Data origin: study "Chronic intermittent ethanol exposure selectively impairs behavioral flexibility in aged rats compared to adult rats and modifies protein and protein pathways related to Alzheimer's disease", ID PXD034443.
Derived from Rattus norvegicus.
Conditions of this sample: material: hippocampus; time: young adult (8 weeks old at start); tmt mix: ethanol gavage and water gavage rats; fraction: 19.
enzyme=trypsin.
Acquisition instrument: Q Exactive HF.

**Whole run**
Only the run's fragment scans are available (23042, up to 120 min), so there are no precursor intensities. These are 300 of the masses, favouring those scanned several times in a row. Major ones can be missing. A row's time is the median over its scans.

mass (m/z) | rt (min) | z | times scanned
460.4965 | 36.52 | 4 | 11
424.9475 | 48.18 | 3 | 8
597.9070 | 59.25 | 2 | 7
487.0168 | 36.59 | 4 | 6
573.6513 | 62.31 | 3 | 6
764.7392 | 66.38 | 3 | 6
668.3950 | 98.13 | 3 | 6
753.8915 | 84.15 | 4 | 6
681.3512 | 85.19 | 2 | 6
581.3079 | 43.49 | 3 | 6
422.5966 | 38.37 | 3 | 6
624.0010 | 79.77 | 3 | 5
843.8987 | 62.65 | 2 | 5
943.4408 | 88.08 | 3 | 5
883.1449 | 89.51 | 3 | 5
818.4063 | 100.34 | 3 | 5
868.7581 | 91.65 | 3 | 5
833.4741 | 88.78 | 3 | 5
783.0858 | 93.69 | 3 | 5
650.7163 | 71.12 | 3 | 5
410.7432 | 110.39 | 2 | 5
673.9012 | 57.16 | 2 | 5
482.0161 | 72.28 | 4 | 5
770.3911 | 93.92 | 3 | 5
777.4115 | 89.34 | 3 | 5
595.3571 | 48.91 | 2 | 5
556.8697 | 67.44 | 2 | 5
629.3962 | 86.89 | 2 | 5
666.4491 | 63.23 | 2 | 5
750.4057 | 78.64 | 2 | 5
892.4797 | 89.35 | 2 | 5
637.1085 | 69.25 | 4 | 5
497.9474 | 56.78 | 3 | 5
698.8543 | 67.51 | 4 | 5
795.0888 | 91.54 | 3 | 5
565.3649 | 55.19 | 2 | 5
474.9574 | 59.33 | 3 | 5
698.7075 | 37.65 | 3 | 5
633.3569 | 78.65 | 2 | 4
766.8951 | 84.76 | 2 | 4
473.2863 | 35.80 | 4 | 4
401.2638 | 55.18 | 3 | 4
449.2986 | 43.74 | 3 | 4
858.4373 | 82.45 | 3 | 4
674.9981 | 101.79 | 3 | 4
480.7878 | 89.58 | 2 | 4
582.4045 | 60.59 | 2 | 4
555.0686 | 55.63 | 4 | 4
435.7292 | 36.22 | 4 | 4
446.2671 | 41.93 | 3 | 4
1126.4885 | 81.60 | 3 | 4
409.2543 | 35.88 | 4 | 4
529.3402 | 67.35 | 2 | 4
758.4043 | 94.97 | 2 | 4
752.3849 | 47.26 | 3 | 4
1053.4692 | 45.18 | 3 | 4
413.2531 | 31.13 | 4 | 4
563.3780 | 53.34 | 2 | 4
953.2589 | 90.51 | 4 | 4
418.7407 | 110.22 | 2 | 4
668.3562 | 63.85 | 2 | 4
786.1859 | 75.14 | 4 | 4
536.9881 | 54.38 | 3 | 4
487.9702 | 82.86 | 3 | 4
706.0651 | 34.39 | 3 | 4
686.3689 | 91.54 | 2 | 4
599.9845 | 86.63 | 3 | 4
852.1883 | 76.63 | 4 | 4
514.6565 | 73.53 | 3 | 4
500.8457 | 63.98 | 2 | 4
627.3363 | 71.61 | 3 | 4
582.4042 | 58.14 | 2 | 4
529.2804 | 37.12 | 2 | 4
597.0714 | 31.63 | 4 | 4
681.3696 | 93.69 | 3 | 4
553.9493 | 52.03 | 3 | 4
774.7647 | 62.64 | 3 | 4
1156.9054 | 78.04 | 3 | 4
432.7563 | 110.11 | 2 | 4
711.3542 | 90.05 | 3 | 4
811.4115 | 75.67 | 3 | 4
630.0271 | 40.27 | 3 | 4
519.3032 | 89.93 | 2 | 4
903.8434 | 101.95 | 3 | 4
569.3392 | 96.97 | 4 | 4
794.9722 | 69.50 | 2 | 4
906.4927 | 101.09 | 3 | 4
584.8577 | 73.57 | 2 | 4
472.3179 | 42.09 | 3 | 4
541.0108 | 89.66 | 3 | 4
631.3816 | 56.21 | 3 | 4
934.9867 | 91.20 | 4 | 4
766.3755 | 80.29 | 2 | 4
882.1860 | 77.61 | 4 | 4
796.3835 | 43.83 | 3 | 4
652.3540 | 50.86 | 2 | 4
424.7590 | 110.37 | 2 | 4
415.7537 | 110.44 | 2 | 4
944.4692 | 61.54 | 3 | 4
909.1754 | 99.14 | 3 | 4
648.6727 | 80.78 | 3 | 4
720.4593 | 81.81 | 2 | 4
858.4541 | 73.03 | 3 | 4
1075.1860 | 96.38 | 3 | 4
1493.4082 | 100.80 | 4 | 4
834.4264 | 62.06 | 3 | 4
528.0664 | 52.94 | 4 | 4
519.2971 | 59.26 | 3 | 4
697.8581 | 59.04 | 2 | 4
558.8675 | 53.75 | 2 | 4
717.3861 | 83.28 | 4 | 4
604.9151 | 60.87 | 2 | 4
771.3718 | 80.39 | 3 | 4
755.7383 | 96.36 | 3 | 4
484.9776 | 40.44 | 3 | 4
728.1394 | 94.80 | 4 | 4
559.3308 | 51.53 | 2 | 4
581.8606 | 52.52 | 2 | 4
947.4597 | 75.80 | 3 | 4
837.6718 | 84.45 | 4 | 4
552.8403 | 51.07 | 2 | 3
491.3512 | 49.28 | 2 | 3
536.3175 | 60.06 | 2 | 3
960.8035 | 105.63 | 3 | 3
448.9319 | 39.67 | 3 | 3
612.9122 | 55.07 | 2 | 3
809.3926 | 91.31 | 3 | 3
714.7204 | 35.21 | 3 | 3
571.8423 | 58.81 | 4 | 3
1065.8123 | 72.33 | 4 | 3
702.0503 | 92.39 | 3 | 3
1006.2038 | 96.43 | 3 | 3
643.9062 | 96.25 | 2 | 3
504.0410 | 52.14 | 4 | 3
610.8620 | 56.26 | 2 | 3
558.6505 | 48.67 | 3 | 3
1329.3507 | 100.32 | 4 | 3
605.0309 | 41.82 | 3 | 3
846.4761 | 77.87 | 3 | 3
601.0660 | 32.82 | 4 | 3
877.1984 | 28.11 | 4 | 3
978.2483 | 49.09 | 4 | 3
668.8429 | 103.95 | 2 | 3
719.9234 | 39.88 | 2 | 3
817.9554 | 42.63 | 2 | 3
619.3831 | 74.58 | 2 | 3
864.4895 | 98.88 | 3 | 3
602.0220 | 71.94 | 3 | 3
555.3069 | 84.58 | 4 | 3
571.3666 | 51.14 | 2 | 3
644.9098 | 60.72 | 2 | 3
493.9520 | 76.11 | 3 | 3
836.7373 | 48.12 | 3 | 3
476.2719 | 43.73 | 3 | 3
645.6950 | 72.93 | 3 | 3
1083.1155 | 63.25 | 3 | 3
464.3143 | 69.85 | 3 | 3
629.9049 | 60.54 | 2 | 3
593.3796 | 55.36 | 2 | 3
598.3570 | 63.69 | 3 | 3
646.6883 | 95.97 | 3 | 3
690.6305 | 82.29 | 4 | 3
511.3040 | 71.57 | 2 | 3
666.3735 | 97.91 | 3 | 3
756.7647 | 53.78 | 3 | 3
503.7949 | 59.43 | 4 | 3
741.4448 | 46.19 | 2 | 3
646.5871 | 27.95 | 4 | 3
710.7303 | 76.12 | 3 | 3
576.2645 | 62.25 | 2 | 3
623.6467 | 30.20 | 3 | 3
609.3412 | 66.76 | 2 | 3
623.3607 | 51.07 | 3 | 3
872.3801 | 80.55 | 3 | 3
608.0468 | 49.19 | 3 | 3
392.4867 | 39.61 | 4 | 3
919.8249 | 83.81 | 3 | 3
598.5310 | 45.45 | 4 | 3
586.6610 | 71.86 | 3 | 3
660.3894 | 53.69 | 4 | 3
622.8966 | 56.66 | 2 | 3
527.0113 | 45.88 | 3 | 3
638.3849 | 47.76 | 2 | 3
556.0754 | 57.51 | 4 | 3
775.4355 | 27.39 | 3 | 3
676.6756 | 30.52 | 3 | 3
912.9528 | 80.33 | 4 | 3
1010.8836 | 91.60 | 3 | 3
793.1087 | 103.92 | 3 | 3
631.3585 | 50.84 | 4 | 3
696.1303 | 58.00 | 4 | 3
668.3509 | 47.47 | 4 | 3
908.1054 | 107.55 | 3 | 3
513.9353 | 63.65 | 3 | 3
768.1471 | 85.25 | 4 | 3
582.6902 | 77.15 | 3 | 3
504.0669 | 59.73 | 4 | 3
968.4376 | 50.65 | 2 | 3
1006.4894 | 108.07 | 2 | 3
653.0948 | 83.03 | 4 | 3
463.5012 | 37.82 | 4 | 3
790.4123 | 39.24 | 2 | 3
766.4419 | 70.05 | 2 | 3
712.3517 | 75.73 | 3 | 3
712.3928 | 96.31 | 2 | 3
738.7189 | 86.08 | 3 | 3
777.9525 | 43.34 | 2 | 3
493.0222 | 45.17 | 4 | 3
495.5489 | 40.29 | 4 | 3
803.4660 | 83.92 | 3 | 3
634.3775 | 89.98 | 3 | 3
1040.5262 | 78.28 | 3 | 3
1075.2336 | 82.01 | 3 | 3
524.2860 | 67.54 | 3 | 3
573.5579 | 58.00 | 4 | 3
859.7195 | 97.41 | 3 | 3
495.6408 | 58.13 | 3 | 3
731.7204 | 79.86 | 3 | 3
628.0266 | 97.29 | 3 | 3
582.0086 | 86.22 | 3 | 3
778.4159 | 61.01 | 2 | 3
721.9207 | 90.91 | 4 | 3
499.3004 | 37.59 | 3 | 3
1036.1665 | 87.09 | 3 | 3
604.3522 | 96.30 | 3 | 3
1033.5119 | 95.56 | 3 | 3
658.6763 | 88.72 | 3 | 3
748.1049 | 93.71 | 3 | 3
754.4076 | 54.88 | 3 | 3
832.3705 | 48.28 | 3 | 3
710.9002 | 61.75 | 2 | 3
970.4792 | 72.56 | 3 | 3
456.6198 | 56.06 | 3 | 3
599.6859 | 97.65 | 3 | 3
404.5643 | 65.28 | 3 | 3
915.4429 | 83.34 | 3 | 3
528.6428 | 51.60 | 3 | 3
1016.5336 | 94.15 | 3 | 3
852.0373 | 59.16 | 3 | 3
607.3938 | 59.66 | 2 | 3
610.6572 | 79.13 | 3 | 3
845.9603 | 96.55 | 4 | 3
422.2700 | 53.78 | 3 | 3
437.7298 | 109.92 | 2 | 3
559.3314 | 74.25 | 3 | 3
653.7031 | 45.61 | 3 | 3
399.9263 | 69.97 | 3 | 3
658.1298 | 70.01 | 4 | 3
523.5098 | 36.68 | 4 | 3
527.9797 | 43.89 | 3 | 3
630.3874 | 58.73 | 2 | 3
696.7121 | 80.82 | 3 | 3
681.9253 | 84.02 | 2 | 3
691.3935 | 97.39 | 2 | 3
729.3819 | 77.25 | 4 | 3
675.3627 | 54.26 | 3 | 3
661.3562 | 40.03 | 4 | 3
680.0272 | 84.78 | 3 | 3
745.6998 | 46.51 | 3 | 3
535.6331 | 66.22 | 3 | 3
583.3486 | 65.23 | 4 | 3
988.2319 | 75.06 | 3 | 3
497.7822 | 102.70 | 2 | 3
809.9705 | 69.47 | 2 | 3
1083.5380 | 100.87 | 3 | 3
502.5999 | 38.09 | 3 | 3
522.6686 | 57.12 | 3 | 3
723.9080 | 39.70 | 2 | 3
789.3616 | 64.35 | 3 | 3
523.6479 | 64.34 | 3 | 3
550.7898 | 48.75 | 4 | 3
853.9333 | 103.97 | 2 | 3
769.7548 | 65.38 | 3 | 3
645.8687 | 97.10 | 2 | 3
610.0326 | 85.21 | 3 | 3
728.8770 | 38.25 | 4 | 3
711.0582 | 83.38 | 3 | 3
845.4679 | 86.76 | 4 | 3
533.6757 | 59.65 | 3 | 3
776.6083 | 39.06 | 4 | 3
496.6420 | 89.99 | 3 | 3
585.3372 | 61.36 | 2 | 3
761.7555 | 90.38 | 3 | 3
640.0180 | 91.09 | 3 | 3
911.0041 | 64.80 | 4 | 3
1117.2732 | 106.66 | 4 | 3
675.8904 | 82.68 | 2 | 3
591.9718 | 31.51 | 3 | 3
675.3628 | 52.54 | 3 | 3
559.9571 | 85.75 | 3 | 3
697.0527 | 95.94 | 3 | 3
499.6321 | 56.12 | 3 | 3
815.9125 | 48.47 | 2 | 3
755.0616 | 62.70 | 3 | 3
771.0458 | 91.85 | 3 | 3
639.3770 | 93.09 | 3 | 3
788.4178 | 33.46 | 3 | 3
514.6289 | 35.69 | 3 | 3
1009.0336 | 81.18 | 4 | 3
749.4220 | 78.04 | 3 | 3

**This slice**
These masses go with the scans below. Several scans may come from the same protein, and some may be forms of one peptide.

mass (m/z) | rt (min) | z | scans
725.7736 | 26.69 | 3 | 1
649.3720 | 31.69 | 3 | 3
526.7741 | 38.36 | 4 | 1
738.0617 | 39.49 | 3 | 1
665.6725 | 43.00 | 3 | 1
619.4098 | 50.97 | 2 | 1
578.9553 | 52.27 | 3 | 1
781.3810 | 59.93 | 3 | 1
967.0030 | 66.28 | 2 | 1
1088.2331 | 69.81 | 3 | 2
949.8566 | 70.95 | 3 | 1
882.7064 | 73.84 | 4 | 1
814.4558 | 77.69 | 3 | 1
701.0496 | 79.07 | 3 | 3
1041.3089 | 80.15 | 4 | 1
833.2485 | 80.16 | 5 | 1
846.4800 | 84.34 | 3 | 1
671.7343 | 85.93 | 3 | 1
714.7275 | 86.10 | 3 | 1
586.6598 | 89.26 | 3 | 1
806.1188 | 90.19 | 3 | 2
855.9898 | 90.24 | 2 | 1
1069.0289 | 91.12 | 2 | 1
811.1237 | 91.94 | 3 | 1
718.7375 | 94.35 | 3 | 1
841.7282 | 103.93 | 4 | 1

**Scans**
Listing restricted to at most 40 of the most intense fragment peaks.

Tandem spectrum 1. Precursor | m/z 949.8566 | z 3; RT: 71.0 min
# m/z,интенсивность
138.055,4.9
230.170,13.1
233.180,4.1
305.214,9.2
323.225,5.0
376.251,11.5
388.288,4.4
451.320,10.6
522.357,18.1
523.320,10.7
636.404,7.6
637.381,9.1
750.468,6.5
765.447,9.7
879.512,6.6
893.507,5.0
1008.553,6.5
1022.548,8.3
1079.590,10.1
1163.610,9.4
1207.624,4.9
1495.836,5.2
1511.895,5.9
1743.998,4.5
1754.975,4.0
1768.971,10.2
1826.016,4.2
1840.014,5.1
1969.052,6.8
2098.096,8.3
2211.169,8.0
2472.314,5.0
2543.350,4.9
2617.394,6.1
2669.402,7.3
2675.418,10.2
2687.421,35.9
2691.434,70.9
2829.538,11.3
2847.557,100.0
Top candidate: [TMTpro]-AFIEQEANEK[TMTpro]AEEIDAK[TMTpro]
ID confidence: 99%
Ion assignments:
ion	m/z
y1	451.320
y2	522.357
y3	637.381
y4	750.468
y5	879.512
y6	1008.553
y7	1079.590
y8	1511.895
y10	1754.975
y11	1826.016
y16	2472.314
b1	376.251
b2	523.320
b3	636.404
b4	765.447
b5	893.507
b6	1022.548
b8	1207.624
b10	1768.971
b11	1840.014
b12	1969.052
b13	2098.096
b14	2211.169
b15^2+	1163.610
prec	2847.557
cleaved tag	305.214

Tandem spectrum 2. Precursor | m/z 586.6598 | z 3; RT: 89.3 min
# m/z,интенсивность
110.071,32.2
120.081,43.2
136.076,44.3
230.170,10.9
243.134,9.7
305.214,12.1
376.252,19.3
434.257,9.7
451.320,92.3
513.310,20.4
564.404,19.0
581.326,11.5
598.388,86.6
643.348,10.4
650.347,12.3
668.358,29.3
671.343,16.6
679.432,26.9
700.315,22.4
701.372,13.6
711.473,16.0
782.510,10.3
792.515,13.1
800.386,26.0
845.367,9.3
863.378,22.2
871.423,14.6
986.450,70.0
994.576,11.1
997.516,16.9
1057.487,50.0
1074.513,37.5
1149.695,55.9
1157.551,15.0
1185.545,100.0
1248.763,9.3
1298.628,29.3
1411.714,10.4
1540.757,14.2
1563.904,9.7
Top candidate: QELEAEYLAIFK[TMTpro]
ID confidence: 99%
Ion assignments:
ion	m/z
y1	451.320
y2	598.388
y3	711.473
y4	782.510
b6	700.315
b7	863.378
b7-18	845.367
immonium F	120.081
immonium Y	136.076
cleaved tag	305.214

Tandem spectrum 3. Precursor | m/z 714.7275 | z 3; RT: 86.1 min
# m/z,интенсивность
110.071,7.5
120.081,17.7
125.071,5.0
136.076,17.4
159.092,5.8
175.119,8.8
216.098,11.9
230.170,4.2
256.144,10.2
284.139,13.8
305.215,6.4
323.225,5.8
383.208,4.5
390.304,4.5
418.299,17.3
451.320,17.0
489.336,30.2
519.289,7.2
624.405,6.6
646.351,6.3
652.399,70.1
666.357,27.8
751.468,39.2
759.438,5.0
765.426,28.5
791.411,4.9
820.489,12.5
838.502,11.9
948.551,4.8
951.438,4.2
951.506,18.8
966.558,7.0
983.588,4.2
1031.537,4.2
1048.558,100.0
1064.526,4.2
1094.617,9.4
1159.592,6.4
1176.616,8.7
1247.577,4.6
Top candidate: [TMTpro]-IAYVSQQPWVFSGTVR
ID confidence: 99%
Ion assignments:
ion	m/z
y1	175.119
y5	519.289
y6	666.357
y7	765.426
y8	951.506
y9	1048.558
y10	1176.616
b1	418.299
b2	489.336
b3	652.399
b4	751.468
b5	838.502
b6	966.558
b7	1094.617
y9-17	1031.537
y10-17	1159.592
b5-18	820.489
b6-18	948.551
a1	390.304
a3	624.405
internal-SQ	216.098
internal-PW-28	256.144
internal-PW	284.139
internal-PWV	383.208
immonium F	120.081
immonium Y	136.076
immonium W	159.092
cleaved tag	305.215

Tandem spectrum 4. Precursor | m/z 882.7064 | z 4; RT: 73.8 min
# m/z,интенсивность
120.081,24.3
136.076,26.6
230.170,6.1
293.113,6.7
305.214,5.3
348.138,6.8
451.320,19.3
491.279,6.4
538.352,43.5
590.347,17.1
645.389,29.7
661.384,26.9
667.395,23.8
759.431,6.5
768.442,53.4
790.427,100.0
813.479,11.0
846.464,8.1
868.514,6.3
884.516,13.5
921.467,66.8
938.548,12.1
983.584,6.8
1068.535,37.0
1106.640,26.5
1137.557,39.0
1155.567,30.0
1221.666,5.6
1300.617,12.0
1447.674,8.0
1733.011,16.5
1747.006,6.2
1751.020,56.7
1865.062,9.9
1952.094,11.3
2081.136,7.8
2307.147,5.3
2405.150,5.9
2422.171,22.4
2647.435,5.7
Top candidate: [TMTpro]-GEVAEMFSYEESNPK[TMTpro]DPAAVTESK[TMTpro]
ID confidence: 99%
Ion assignments:
ion	m/z
y1	451.320
y2	538.352
y3	667.395
y4	768.442
y6	938.548
y8	1106.640
y9	1221.666
y11	1751.020
y12	1865.062
y13	1952.094
y14	2081.136
b2	491.279
b3	590.347
b4	661.384
b5	790.427
b6	921.467
b7	1068.535
b8	1155.567
b10	1447.674
b15	2307.147
b16	2422.171
y11-18	1733.011
b8-18	1137.557
b9-18	1300.617
b16-17	2405.150
internal-YE	293.113
internal-PK[TMTpro]D	645.389
internal-NPK[TMTpro]D	759.431
internal-PK[TMTpro]DPA	813.479
internal-PK[TMTpro]DPAA	884.516
immonium F	120.081
immonium Y	136.076
cleaved tag	305.214

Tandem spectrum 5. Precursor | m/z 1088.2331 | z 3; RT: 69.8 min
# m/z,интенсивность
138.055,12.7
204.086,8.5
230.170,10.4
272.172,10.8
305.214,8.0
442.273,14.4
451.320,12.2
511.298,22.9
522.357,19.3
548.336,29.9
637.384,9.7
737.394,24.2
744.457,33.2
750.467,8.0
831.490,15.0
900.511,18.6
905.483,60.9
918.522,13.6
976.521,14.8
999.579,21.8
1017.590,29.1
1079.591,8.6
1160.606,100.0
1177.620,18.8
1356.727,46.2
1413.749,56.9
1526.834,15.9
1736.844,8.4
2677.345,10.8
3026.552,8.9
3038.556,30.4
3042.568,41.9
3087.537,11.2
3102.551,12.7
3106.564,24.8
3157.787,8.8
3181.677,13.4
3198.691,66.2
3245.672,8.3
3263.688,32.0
Compared with scan 1, the neutral mass is about 415.13 Da heavier. Recurring here: that scan's y1, y2, y3, y4 and y7.
Top candidate: [TMTpro]-HMM[Oxidation]AFIEQEANEK[TMTpro]AEEIDAK[TMTpro]
ID confidence: 50%
Other contenders: [TMTpro]-HM[Oxidation]MAFIEQEANEK[TMTpro]AEEIDAK[TMTpro] 40%
Ion assignments (best match):
ion	m/z
y1	451.320
y2	522.357
y3	637.384
y4	750.467
y7	1079.591
b1	442.273
b18-64	2677.345
cleaved tag	305.214
Likely co-fragmented peptide: [TMTpro]-ATAPVSSVC[Carbamidomethyl]SQTNGALGPVPSAPAPEPAAPR [z=3] - y2 272.172, y5 511.298, b3 548.336, y7 737.394, b5 744.457, b6 831.490, y9 905.483, b7 918.522, y10 976.521, b8 1017.590, y12 1160.606, b9 1177.620, y14 1356.727, y15 1413.749, y16 1526.834

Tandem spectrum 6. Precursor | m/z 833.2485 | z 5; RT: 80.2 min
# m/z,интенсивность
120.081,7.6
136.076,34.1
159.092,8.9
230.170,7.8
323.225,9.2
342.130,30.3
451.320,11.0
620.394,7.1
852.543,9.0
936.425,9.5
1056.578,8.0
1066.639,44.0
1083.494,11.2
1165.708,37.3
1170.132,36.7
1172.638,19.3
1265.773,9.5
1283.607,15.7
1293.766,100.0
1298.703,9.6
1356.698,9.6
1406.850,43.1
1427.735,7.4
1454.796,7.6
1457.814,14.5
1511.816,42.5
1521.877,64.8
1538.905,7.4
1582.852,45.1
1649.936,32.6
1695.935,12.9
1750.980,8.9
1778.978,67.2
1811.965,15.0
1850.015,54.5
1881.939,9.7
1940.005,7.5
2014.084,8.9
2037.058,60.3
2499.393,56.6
Top candidate: [TMTpro]-K[TMTpro]DVDVQIDQEAYLPEDIAGGVEIYNGDRK[TMTpro]
ID confidence: 99%
Ion assignments:
ion	m/z
y1	451.320
y6	1056.578
y8	1298.703
y10	1454.796
y11	1511.816
y12	1582.852
y13	1695.935
y15	1940.005
y16	2037.058
b2	852.543
b4	1066.639
b5	1165.708
b6	1293.766
b7	1406.850
b8	1521.877
b9	1649.936
b10	1778.978
b11	1850.015
a6	1265.773
a10	1750.980
internal-PED	342.130
immonium Y	136.076

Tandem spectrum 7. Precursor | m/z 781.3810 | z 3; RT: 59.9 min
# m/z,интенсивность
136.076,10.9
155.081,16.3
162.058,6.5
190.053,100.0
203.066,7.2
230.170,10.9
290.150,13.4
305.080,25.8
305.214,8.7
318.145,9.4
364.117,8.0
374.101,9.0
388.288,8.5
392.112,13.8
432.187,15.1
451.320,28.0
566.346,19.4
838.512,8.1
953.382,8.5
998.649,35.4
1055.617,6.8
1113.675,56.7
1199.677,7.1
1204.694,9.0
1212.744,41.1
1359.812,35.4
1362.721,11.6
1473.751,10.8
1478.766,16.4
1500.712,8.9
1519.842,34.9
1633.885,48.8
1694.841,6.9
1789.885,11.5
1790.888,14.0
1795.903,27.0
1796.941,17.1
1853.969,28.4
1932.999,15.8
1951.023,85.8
Top candidate: [Acetyl]-M[Oxidation]DSPGYNC[Carbamidomethyl]FVDK[TMTpro]DK[TMTpro]
ID confidence: 99%
Ion assignments:
ion	m/z
y1	451.320
y2	566.346
y3	998.649
y4	1113.675
y5	1212.744
y6	1359.812
y7	1519.842
y8	1633.885
y9	1796.941
y10	1853.969
y11	1951.023
b1	190.053
b2	305.080
b3	392.112
y11-18	1932.999
b3-18	374.101
a1	162.058
a3	364.117
internal-PG	155.081
internal-DS	203.066
internal-PGY	318.145
internal-PGYN	432.187
immonium Y	136.076
cleaved tag	305.214

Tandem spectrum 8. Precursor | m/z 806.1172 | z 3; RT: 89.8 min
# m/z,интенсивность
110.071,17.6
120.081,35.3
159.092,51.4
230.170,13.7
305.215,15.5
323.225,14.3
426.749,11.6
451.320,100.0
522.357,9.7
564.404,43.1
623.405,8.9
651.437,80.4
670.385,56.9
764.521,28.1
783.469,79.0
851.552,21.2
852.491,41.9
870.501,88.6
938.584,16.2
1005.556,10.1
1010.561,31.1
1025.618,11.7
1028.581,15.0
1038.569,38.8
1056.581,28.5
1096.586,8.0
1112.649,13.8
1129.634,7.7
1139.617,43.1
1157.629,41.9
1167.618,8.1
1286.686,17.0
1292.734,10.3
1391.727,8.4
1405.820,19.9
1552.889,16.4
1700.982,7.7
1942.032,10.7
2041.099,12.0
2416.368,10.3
Top candidate: [TMTpro]-PPGNISWTFSSSSLSLK[TMTpro]
ID confidence: 99%
Ion assignments:
ion	m/z
y1	451.320
y2	564.404
y3	651.437
y4	764.521
y5	851.552
y6	938.584
y7	1025.618
y8	1112.649
b4	670.385
b5	783.469
b6	870.501
b7	1056.581
b8	1157.629
b10	1391.727
b6-18	852.491
b7-18	1038.569
b8-18	1139.617
b9-18	1286.686
a7	1028.581
a8	1129.634
immonium F	120.081
immonium W	159.092
cleaved tag	305.215

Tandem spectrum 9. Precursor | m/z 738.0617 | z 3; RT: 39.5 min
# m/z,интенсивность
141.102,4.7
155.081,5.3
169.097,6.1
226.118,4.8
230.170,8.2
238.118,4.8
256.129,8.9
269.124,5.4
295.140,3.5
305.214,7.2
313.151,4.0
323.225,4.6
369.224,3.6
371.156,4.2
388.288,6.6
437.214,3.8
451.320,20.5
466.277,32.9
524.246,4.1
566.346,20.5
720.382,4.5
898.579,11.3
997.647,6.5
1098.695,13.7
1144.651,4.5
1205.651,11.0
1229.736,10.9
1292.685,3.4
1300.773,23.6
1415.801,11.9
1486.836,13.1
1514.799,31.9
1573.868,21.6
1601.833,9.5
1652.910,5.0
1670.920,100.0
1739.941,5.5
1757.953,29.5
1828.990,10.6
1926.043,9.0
Top candidate: AGTGPASPSADAMTVK[TMTpro]PPPR
ID confidence: 99%
Ion assignments:
ion	m/z
y3	369.224
y4	466.277
y5	898.579
y6	997.647
y7	1098.695
y8	1229.736
y9	1300.773
y10	1415.801
y11	1486.836
y12	1573.868
y13	1670.920
y14	1757.953
y15	1828.990
y16	1926.043
y13-18	1652.910
y14-18	1739.941
b4-18	269.124
b6-18	437.214
b7-18	524.246
internal-PA-28	141.102
internal-GP	155.081
internal-PA	169.097
internal-GPA	226.118
internal-TGP-18	238.118
internal-TGP	256.129
internal-GTGP	313.151
internal-PSAD	371.156
cleaved tag	305.214

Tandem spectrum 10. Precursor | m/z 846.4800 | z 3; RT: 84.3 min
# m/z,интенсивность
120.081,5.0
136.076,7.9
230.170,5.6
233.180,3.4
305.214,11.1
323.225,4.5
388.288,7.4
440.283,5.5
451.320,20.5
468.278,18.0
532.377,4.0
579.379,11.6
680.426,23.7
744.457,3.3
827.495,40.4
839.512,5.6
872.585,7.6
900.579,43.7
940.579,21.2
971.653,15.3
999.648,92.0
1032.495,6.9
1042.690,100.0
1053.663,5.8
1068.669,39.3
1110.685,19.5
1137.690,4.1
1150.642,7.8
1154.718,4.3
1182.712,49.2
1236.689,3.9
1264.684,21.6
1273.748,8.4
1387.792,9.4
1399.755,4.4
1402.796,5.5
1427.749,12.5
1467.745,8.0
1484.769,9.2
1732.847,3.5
Top candidate: [TMTpro]-YK[TMTpro]VC[Trioxidation]NYGLIFTQK[TMTpro]
ID confidence: 90%
Ion assignments:
ion	m/z
y1	451.320
y2	579.379
y3	680.426
y4	827.495
y5	940.579
y6	1053.663
y7	1110.685
y8	1273.748
y9	1387.792
b1	468.278
b2	900.579
b3	999.648
b4	1150.642
b5	1264.684
b6	1427.749
b7	1484.769
b7-17	1467.745
a1	440.283
a2	872.585
a3	971.653
a5	1236.689
a6	1399.755
internal-K[TMTpro]V	532.377
immonium F	120.081
immonium Y	136.076
cleaved tag	305.214

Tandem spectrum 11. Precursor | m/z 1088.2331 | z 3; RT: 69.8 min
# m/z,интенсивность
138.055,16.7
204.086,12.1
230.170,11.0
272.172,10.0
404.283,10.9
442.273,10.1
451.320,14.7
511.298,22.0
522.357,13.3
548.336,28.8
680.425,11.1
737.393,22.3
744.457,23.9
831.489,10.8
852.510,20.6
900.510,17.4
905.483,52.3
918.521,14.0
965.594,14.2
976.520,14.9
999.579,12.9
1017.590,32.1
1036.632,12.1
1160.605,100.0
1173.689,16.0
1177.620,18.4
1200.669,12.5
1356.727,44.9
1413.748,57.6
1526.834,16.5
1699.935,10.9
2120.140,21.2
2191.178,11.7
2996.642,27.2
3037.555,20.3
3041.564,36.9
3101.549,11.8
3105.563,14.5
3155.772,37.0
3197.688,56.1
Top candidate: [TMTpro]-ATAPVSSVC[Carbamidomethyl]SQTNGALGPVPSAPAPEPAAPR isolated at M+1
ID confidence: 90%
Ion assignments:
ion	m/z
y2	272.172
y5	511.298
y7	737.393
y9	905.483
y10	976.520
y12	1160.605
y14	1356.727
y15	1413.748
y16	1526.834
b3	548.336
b5	744.457
b6	831.489
b7	918.521
b8	1017.590
b9	1177.620
b7-18	900.510
b8-18	999.579

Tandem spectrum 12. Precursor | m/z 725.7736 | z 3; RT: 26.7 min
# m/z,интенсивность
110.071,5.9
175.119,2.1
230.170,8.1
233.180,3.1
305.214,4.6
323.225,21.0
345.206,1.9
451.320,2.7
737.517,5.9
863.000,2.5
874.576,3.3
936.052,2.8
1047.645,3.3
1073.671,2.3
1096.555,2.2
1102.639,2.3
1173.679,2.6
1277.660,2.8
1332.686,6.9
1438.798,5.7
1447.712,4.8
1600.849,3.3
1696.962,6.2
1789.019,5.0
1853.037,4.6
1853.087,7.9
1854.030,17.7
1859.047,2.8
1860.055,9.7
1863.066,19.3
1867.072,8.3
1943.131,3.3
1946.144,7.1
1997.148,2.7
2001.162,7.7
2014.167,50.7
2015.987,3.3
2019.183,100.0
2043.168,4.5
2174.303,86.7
Top candidate: [TMTpro]-K[TMTpro]HTLQHEEIK[TMTpro]
ID confidence: 30%
Ion assignments:
ion	m/z
y1	451.320
y9	1438.798
b1	737.517
b2	874.576
b9^2+	863.000
immonium H	110.071
cleaved tag	305.214

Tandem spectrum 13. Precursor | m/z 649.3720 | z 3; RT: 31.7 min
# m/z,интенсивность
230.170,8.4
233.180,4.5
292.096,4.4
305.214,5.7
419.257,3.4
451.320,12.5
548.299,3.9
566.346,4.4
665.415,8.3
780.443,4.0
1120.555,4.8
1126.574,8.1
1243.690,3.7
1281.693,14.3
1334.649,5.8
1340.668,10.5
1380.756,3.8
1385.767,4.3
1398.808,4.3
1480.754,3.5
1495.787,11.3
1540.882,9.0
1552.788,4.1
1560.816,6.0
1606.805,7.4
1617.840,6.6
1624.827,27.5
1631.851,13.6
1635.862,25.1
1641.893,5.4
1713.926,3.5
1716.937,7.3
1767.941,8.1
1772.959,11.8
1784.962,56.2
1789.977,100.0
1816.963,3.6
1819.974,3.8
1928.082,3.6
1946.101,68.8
Top candidate: [TMTpro]-NEGK[TMTpro]EDVDK[TMTpro]
ID confidence: 90%
Ion assignments:
ion	m/z
y1	451.320
y2	566.346
y3	665.415
y4	780.443
y7	1398.808
b1	419.257
b2	548.299
b6	1281.693
b7	1380.756
b8	1495.787
prec	1946.101
cleaved tag	305.214

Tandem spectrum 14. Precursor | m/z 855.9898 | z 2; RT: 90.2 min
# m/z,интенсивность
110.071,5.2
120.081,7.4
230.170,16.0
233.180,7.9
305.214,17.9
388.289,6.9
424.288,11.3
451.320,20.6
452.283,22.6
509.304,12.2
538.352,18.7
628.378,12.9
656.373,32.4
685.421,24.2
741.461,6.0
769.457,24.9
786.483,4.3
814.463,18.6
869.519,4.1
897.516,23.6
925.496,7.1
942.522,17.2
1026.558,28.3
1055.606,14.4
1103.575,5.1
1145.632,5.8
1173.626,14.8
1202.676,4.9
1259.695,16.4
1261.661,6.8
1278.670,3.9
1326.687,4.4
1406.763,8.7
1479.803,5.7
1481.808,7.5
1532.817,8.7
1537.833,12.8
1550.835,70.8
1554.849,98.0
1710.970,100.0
Top candidate: [TMTpro]-FGFLQEFSK[TMTpro]
ID confidence: 99%
Ion assignments:
ion	m/z
y1	451.320
y2	538.352
y3	685.421
y4	814.463
y5	942.522
y6	1055.606
y7	1202.676
y8	1259.695
b1	452.283
b2	509.304
b3	656.373
b4	769.457
b5	897.516
b6	1026.558
b7	1173.626
y5-17	925.496
a1	424.288
a3	628.378
a4	741.461
a5	869.519
a7	1145.632
prec	1710.970
immonium F	120.081
cleaved tag	305.214

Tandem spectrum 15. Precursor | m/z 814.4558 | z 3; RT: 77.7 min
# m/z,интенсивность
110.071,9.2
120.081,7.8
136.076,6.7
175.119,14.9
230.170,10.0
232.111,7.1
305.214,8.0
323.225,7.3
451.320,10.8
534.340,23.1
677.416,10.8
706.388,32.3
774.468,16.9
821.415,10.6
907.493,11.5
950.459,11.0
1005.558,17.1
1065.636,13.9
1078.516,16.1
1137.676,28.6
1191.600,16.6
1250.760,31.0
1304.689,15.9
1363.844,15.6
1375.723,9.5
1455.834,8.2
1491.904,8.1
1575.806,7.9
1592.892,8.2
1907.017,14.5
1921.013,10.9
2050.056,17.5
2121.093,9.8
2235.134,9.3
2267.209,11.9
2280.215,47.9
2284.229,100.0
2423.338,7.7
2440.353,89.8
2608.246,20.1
Top candidate: [TMTpro]-K[TMTpro]EAEALLQEDGDFLVR
ID confidence: 99%
Ion assignments:
ion	m/z
y1	175.119
y4	534.340
y6	706.388
y7	821.415
y8	950.459
y9	1078.516
y10	1191.600
y11	1304.689
y12	1375.723
y14	1575.806
b5	1137.676
b6	1250.760
b7	1363.844
b8	1491.904
immonium F	120.081
cleaved tag	305.214

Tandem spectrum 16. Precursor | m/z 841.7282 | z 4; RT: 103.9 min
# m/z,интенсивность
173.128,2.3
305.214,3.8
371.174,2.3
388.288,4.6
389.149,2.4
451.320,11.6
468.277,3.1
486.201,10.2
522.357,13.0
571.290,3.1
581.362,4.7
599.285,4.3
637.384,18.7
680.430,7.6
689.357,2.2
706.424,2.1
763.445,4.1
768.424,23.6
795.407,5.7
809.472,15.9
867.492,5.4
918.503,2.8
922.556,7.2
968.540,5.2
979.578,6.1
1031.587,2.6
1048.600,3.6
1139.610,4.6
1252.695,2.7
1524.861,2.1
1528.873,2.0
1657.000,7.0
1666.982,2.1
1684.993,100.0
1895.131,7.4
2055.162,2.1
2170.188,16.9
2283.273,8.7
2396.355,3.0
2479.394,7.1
Top candidate: [TMTpro]-YLVELGC[Carbamidomethyl]IK[TMTpro]PLC[Carbamidomethyl]DLLTVMDAK[TMTpro]
ID confidence: 99%
Ion assignments:
ion	m/z
y1	451.320
y2	522.357
y3	637.384
y4	768.424
y5	867.492
y6	968.540
b1	468.277
b2	581.362
b3	680.430
b4	809.472
b5	922.556
b6	979.578
b7	1139.610
b8	1252.695
b9	1684.993
b11	1895.131
b12	2055.162
b13	2170.188
b14	2283.273
b15	2396.355
b9-18	1666.982
b16-18	2479.394
a9	1657.000
internal-PLC[Carbamidomethyl]	371.174
internal-LC[Carbamidomethyl]D	389.149
internal-PLC[Carbamidomethyl]D	486.201
internal-PLC[Carbamidomethyl]DL	599.285
internal-C[Carbamidomethyl]IK[TMTpro]	706.424
internal-GC[Carbamidomethyl]IK[TMTpro]	763.445
cleaved tag	305.214

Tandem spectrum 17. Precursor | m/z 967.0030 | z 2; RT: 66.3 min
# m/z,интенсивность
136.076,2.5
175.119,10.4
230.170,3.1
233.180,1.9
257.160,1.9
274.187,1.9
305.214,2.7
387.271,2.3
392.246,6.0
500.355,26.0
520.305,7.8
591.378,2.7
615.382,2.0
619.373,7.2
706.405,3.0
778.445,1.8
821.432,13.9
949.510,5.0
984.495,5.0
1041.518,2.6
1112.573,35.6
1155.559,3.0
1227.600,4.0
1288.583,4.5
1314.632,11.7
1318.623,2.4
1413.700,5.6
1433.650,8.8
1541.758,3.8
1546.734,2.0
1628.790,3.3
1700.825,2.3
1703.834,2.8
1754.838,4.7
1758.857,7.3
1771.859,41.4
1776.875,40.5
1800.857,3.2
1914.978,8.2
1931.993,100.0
Top candidate: [TMTpro]-SQVSDYGNYDIIVR
ID confidence: 99%
Ion assignments:
ion	m/z
y1	175.119
y2	274.187
y3	387.271
y4	500.355
y5	615.382
y6	778.445
y8	949.510
y9	1112.573
y10	1227.600
y11	1314.632
y12	1413.700
y13	1541.758
b1	392.246
b2	520.305
b3	619.373
b4	706.405
b5	821.432
b6	984.495
b7	1041.518
b8	1155.559
b9	1318.623
b10	1433.650
b11	1546.734
y2-17	257.160
a3	591.378
immonium Y	136.076
cleaved tag	305.214

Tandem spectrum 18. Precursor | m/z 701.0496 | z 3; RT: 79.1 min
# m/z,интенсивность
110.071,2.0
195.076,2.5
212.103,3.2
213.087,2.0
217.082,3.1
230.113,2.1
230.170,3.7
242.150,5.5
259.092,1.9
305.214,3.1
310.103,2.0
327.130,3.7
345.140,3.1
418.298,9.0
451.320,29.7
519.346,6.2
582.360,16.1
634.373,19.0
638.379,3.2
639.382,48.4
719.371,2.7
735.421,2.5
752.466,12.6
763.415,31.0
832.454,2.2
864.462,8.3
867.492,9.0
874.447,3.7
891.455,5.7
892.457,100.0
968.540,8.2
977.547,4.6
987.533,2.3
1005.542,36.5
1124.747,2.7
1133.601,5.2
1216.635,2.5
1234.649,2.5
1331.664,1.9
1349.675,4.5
Top candidate: [TMTpro]-LTDEELQTDLGMK[TMTpro]
ID confidence: 99%
Ion assignments:
ion	m/z
y1	451.320
y2	582.360
y3	639.382
y4	752.466
y5	867.492
y6	968.540
b1	418.298
b2	519.346
b3	634.373
b4	763.415
b5	892.457
b6	1005.542
b7	1133.601
b8	1234.649
b9	1349.675
b5-18	874.447
b6-18	987.533
b8-18	1216.635
b9-18	1331.664
a4	735.421
a5	864.462
a6	977.547
internal-QT-18	212.103
internal-TD	217.082
internal-QT	230.113
internal-LQ	242.150
internal-EE	259.092
internal-QTD-18	327.130
internal-QTD	345.140
cleaved tag	305.214

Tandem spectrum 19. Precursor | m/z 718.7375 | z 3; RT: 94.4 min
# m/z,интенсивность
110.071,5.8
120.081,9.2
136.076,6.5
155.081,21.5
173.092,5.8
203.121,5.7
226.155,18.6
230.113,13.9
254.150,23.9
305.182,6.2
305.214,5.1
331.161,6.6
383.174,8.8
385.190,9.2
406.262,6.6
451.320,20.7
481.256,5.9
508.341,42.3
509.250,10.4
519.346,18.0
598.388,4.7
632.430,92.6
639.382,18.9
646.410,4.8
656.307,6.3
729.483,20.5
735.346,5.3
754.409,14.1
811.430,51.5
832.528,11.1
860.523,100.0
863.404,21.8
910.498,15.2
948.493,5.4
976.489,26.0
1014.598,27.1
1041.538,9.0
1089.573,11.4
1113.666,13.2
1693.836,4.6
Top candidate: [TMTpro]-TLLPMPGVMVGDMGK[TMTpro]
ID confidence: 99%
Ion assignments:
ion	m/z
y1	451.320
y2	508.341
y3	639.382
y4	754.409
y5	811.430
y6	910.498
y7	1041.538
b1	406.262
b2	519.346
b3	632.430
b4	729.483
b5	860.523
b7	1014.598
b8	1113.666
a5	832.528
internal-PG	155.081
internal-PGV	254.150
internal-PMPG	383.174
internal-MPGV	385.190
cleaved tag	305.214

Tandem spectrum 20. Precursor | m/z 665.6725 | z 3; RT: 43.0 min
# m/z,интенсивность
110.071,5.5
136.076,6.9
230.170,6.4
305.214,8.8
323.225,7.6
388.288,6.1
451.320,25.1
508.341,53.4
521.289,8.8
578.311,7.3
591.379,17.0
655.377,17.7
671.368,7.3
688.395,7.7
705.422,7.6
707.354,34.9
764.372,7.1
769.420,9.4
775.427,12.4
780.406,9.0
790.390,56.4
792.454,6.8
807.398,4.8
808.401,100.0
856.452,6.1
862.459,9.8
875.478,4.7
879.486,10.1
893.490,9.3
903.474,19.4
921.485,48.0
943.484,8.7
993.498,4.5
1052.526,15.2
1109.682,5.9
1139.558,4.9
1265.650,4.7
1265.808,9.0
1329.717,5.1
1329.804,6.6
Top candidate: [TMTpro]-SEGETIMSSNM[Oxidation]GK[TMTpro]
ID confidence: 99%
Ion assignments:
ion	m/z
y1	451.320
y2	508.341
y3	655.377
y4	769.420
y5	856.452
y6	943.484
b2	521.289
b3	578.311
b4	707.354
b5	808.401
b6	921.485
b7	1052.526
b8	1139.558
y3-64	591.379
y4-64	705.422
y5-64	792.454
y6-64	879.486
b5-18	790.390
b6-18	903.474
a5	780.406
a6	893.490
cleaved tag	305.214

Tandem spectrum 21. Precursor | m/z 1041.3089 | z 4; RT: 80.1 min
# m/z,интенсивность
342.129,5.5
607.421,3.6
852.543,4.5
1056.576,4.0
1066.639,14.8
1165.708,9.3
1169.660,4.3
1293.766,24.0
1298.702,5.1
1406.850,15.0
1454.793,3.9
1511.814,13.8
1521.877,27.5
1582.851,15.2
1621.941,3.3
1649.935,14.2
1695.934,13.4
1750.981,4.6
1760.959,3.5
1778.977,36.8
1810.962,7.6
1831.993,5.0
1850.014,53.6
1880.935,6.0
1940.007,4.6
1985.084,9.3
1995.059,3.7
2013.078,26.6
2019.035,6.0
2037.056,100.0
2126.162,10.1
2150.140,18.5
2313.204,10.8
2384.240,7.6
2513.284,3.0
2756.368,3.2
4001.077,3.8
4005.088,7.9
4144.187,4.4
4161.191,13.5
Same neutral mass as scan 6, in a different charge state and at about the same time. The peaks in common include that scan's y6, y8, y10, y11, y12, y13, y15 and y16.
Top candidate: [TMTpro]-K[TMTpro]DVDVQIDQEAYLPEDIAGGVEIYNGDRK[TMTpro]
ID confidence: 99%
Ion assignments:
ion	m/z
y2	607.421
y6	1056.576
y7	1169.660
y8	1298.702
y10	1454.793
y11	1511.814
y12	1582.851
y13	1695.934
y14	1810.962
y15	1940.007
y16	2037.056
y17	2150.140
y18	2313.204
y19	2384.240
y20	2513.284
y22	2756.368
b2	852.543
b4	1066.639
b5	1165.708
b6	1293.766
b7	1406.850
b8	1521.877
b9	1649.935
b10	1778.977
b11	1850.014
b12	2013.078
b13	2126.162
y16-18	2019.035
b10-18	1760.959
b11-18	1831.993
b12-18	1995.059
a9	1621.941
a10	1750.981
a12	1985.084
internal-PED	342.129

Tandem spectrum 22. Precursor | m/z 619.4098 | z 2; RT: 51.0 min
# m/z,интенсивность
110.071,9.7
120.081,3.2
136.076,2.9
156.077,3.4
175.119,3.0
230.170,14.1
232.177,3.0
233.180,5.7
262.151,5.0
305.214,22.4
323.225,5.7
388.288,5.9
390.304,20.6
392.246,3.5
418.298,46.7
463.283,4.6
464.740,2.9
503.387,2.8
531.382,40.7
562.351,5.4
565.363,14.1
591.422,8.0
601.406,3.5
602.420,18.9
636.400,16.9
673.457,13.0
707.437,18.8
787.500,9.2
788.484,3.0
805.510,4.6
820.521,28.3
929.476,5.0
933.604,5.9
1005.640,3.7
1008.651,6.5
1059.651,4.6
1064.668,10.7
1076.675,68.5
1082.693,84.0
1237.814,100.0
Top candidate: [TMTpro]-ILAAGGK[TMTpro]
ID confidence: 99%
Ion assignments:
ion	m/z
y3	565.363
y4	636.400
y5	707.437
y6	820.521
b1	418.298
b2	531.382
b3	602.420
b4	673.457
b6	787.500
a1	390.304
a2	503.387
prec	1237.814
cleaved tag	305.214

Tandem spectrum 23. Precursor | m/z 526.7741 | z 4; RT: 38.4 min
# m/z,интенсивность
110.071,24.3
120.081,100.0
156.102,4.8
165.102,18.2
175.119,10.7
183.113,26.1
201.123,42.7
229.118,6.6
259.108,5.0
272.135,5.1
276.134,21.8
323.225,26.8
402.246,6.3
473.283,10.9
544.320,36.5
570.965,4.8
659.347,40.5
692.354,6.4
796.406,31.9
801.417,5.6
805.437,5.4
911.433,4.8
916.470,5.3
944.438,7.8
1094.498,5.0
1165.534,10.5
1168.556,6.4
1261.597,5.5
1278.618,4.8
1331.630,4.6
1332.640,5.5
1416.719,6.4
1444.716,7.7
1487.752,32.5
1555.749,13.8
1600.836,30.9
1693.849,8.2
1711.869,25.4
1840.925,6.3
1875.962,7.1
Top candidate: [TMTpro]-EVFQIASNDHDAAINR
ID confidence: 90%
Ion assignments:
ion	m/z
y1	175.119
y3	402.246
y4	473.283
y5	544.320
y6	659.347
y7	796.406
y8	911.433
y2-17	272.135
y10-18	1094.498
y11-18	1165.534
y12-18	1278.618
internal-FQ	276.134
immonium H	110.071
immonium F	120.081

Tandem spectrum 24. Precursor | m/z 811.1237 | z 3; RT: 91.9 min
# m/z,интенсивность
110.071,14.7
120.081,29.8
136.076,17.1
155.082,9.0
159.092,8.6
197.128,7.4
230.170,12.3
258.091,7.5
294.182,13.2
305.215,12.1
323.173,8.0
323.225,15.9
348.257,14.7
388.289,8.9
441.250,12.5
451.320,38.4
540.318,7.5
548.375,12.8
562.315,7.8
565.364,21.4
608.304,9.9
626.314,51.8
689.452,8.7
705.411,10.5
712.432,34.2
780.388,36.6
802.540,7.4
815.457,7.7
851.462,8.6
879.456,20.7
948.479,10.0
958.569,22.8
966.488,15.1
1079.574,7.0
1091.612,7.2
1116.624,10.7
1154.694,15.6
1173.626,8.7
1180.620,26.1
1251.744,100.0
Top candidate: [TMTpro]-SSM[Oxidation]PGVSLTPPVFVFNK[TMTpro]
ID confidence: 99%
Ion assignments:
ion	m/z
y1	451.320
y2	565.364
y3	712.432
y5	958.569
y7	1154.694
y8	1251.744
b3	626.314
b5	780.388
b6	879.456
b7	966.488
b8	1079.574
b9	1180.620
b3-64	562.315
b3-18	608.304
b6-64	815.457
b7-18	948.479
b9-64	1116.624
a6	851.462
internal-PG	155.082
internal-PV	197.128
internal-PPV	294.182
internal-PPVF	441.250
internal-PPVFV	540.318
immonium F	120.081
cleaved tag	305.215

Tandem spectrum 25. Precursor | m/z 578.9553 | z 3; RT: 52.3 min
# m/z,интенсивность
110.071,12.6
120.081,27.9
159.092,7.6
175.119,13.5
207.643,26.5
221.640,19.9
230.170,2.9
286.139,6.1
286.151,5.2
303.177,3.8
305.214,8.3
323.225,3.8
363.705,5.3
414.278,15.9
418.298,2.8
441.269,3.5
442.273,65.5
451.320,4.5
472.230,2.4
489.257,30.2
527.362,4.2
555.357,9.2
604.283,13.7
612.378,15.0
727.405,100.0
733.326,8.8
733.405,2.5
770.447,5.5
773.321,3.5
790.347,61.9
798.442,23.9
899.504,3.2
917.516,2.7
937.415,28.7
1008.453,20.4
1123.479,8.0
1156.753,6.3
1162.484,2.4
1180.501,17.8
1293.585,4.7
Top candidate: [TMTpro]-HLGDAFGEDWQR
ID confidence: 99%
Ion assignments:
ion	m/z
y1	175.119
y2	303.177
y3	489.257
y4	604.283
y5	733.326
y6	790.347
y7	937.415
y8	1008.453
y9	1123.479
y10	1180.501
y11	1293.585
b1	442.273
b1^2+	221.640
b2	555.357
b3	612.378
b4	727.405
b5	798.442
y2-17	286.151
y3-17	472.230
y6-17	773.321
y10-18	1162.484
a1	414.278
a2	527.362
a5	770.447
internal-LGD	286.139
immonium H	110.071
immonium F	120.081
immonium W	159.092
cleaved tag	305.214

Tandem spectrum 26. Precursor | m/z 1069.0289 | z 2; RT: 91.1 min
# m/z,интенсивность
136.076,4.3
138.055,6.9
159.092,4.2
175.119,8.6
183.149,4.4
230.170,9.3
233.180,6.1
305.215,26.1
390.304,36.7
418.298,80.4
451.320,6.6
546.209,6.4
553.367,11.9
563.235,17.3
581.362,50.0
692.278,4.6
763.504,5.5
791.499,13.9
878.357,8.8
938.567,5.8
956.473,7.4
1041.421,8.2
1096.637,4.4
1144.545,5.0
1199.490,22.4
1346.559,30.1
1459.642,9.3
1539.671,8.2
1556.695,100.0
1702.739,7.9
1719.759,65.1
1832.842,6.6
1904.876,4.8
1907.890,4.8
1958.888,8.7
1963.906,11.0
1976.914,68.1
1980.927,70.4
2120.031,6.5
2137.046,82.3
Top candidate: [TMTpro]-IYPIFGTYWENC[Carbamidomethyl]NR
ID confidence: 99%
Ion assignments:
ion	m/z
y1	175.119
y4	563.235
y5	692.278
y6	878.357
y7	1041.421
y9	1199.490
y10	1346.559
y11	1459.642
y12	1556.695
y13	1719.759
b1	418.298
b2	581.362
b4	791.499
b5	938.567
b7	1096.637
y4-17	546.209
y12-17	1539.671
y13-17	1702.739
a1	390.304
a2	553.367
a4	763.504
prec	2137.046
immonium Y	136.076
immonium W	159.092
cleaved tag	305.215

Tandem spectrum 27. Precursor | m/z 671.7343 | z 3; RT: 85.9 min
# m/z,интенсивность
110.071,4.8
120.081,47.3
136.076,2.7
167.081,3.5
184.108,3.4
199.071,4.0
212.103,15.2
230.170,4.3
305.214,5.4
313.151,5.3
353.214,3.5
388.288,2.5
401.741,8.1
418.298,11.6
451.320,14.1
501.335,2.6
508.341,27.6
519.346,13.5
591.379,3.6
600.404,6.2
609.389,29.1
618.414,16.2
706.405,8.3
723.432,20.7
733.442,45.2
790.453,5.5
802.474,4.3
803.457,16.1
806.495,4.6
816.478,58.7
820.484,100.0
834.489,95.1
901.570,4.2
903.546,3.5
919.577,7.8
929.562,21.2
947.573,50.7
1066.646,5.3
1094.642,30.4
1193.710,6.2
Top candidate: [TMTpro]-LTVDTIFVPNTGK[TMTpro]
ID confidence: 99%
Ion assignments:
ion	m/z
y1	451.320
y2	508.341
y3	609.389
y4	723.432
y5	820.484
b1	418.298
b2	519.346
b3	618.414
b4	733.442
b5	834.489
b6	947.573
b7	1094.642
b8	1193.710
y3-18	591.379
y4-17	706.405
y4-18^2+	353.214
y5-18	802.474
y5-17	803.457
y5-18^2+	401.741
b2-18	501.335
b3-18	600.404
b5-18	816.478
b6-18	929.562
a5	806.495
a6	919.577
a7	1066.646
internal-PN-28	184.108
internal-PN	212.103
internal-PNT	313.151
immonium F	120.081
cleaved tag	305.214

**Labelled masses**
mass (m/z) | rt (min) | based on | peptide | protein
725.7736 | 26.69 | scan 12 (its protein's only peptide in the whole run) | [TMTpro]-K[TMTpro]HTLQHEEIK[TMTpro] (only a guess) | Zfp518b, if the peptide is right (rests on one peptide)
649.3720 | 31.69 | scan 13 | [TMTpro]-NEGK[TMTpro]EDVDK[TMTpro] | Hspa4l
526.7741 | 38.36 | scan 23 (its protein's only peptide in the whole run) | [TMTpro]-EVFQIASNDHDAAINR | Appl1 (rests on one peptide)
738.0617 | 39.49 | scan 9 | AGTGPASPSADAMTVK[TMTpro]PPPR | Cntn2
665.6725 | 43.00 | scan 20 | [TMTpro]-SEGETIMSSNM[Oxidation]GK[TMTpro] | Arcn1
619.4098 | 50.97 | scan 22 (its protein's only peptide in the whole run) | [TMTpro]-ILAAGGK[TMTpro] | Tbc1d31 (rests on one peptide)
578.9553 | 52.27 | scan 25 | [TMTpro]-HLGDAFGEDWQR | Shc3
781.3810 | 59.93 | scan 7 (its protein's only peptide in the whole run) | [Acetyl]-M[Oxidation]DSPGYNC[Carbamidomethyl]FVDK[TMTpro]DK[TMTpro] | Tbc1d24 (rests on one peptide)
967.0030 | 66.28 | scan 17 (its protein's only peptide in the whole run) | [TMTpro]-SQVSDYGNYDIIVR | S1pr1 (rests on one peptide)
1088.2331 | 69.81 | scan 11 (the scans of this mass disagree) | [TMTpro]-ATAPVSSVC[Carbamidomethyl]SQTNGALGPVPSAPAPEPAAPR isolated at M+1 | -
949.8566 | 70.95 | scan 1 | [TMTpro]-AFIEQEANEK[TMTpro]AEEIDAK[TMTpro] | Atp6v1e1
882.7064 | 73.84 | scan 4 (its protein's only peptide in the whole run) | [TMTpro]-GEVAEMFSYEESNPK[TMTpro]DPAAVTESK[TMTpro] | Hm13 (rests on one peptide)
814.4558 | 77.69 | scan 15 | [TMTpro]-K[TMTpro]EAEALLQEDGDFLVR | Shc3
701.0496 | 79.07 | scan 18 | [TMTpro]-LTDEELQTDLGMK[TMTpro] | Sarm1
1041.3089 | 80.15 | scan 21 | [TMTpro]-K[TMTpro]DVDVQIDQEAYLPEDIAGGVEIYNGDRK[TMTpro] | a variant or close relative of Atp6v1e1
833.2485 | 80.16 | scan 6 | [TMTpro]-K[TMTpro]DVDVQIDQEAYLPEDIAGGVEIYNGDRK[TMTpro] | a variant or close relative of Atp6v1e1
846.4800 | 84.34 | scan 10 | [TMTpro]-YK[TMTpro]VC[Trioxidation]NYGLIFTQK[TMTpro] | Vdac3
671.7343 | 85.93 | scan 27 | [TMTpro]-LTVDTIFVPNTGK[TMTpro] | Vdac3
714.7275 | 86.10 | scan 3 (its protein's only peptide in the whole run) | [TMTpro]-IAYVSQQPWVFSGTVR | Abcc4 (rests on one peptide)
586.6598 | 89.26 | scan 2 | QELEAEYLAIFK[TMTpro] | Snx6
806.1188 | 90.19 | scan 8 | [TMTpro]-PPGNISWTFSSSSLSLK[TMTpro] | Cntn2
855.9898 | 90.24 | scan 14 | [TMTpro]-FGFLQEFSK[TMTpro] | Cntn2
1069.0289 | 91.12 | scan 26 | [TMTpro]-IYPIFGTYWENC[Carbamidomethyl]NR | Tinagl1
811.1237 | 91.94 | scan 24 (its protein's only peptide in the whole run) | [TMTpro]-SSM[Oxidation]PGVSLTPPVFVFNK[TMTpro] | Tmcc3 (rests on one peptide)
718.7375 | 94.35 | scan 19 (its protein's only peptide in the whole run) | [TMTpro]-TLLPMPGVMVGDMGK[TMTpro] | Acox3 (rests on one peptide)
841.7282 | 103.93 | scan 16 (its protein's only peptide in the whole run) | [TMTpro]-YLVELGC[Carbamidomethyl]IK[TMTpro]PLC[Carbamidomethyl]DLLTVMDAK[TMTpro] | Kpna1 (rests on one peptide)

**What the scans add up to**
- Scans 1, 5, 6 and 21: 3 peptides of V-type proton ATPase subunit E 1 (Atp6v1e1, Q6PCU2) or of its close relatives.
- Scans 8, 9 and 14: 3 peptides of Contactin-2 (Cntn2, P22063). These scans cover residues 131-139, 896-915 and 917-933 of its 1040 residues.
- Scans 10 and 27: 2 peptides of Non-selective voltage-gated ion channel VDAC3 (Vdac3, Q9R1Z0). These scans cover residues 62-74 and 97-109 of its 283 residues.
- Scans 15 and 25: 2 peptides of SHC-transforming protein 3 (Shc3, O70143). These scans cover residues 384-395 and 507-522 of its 594 residues.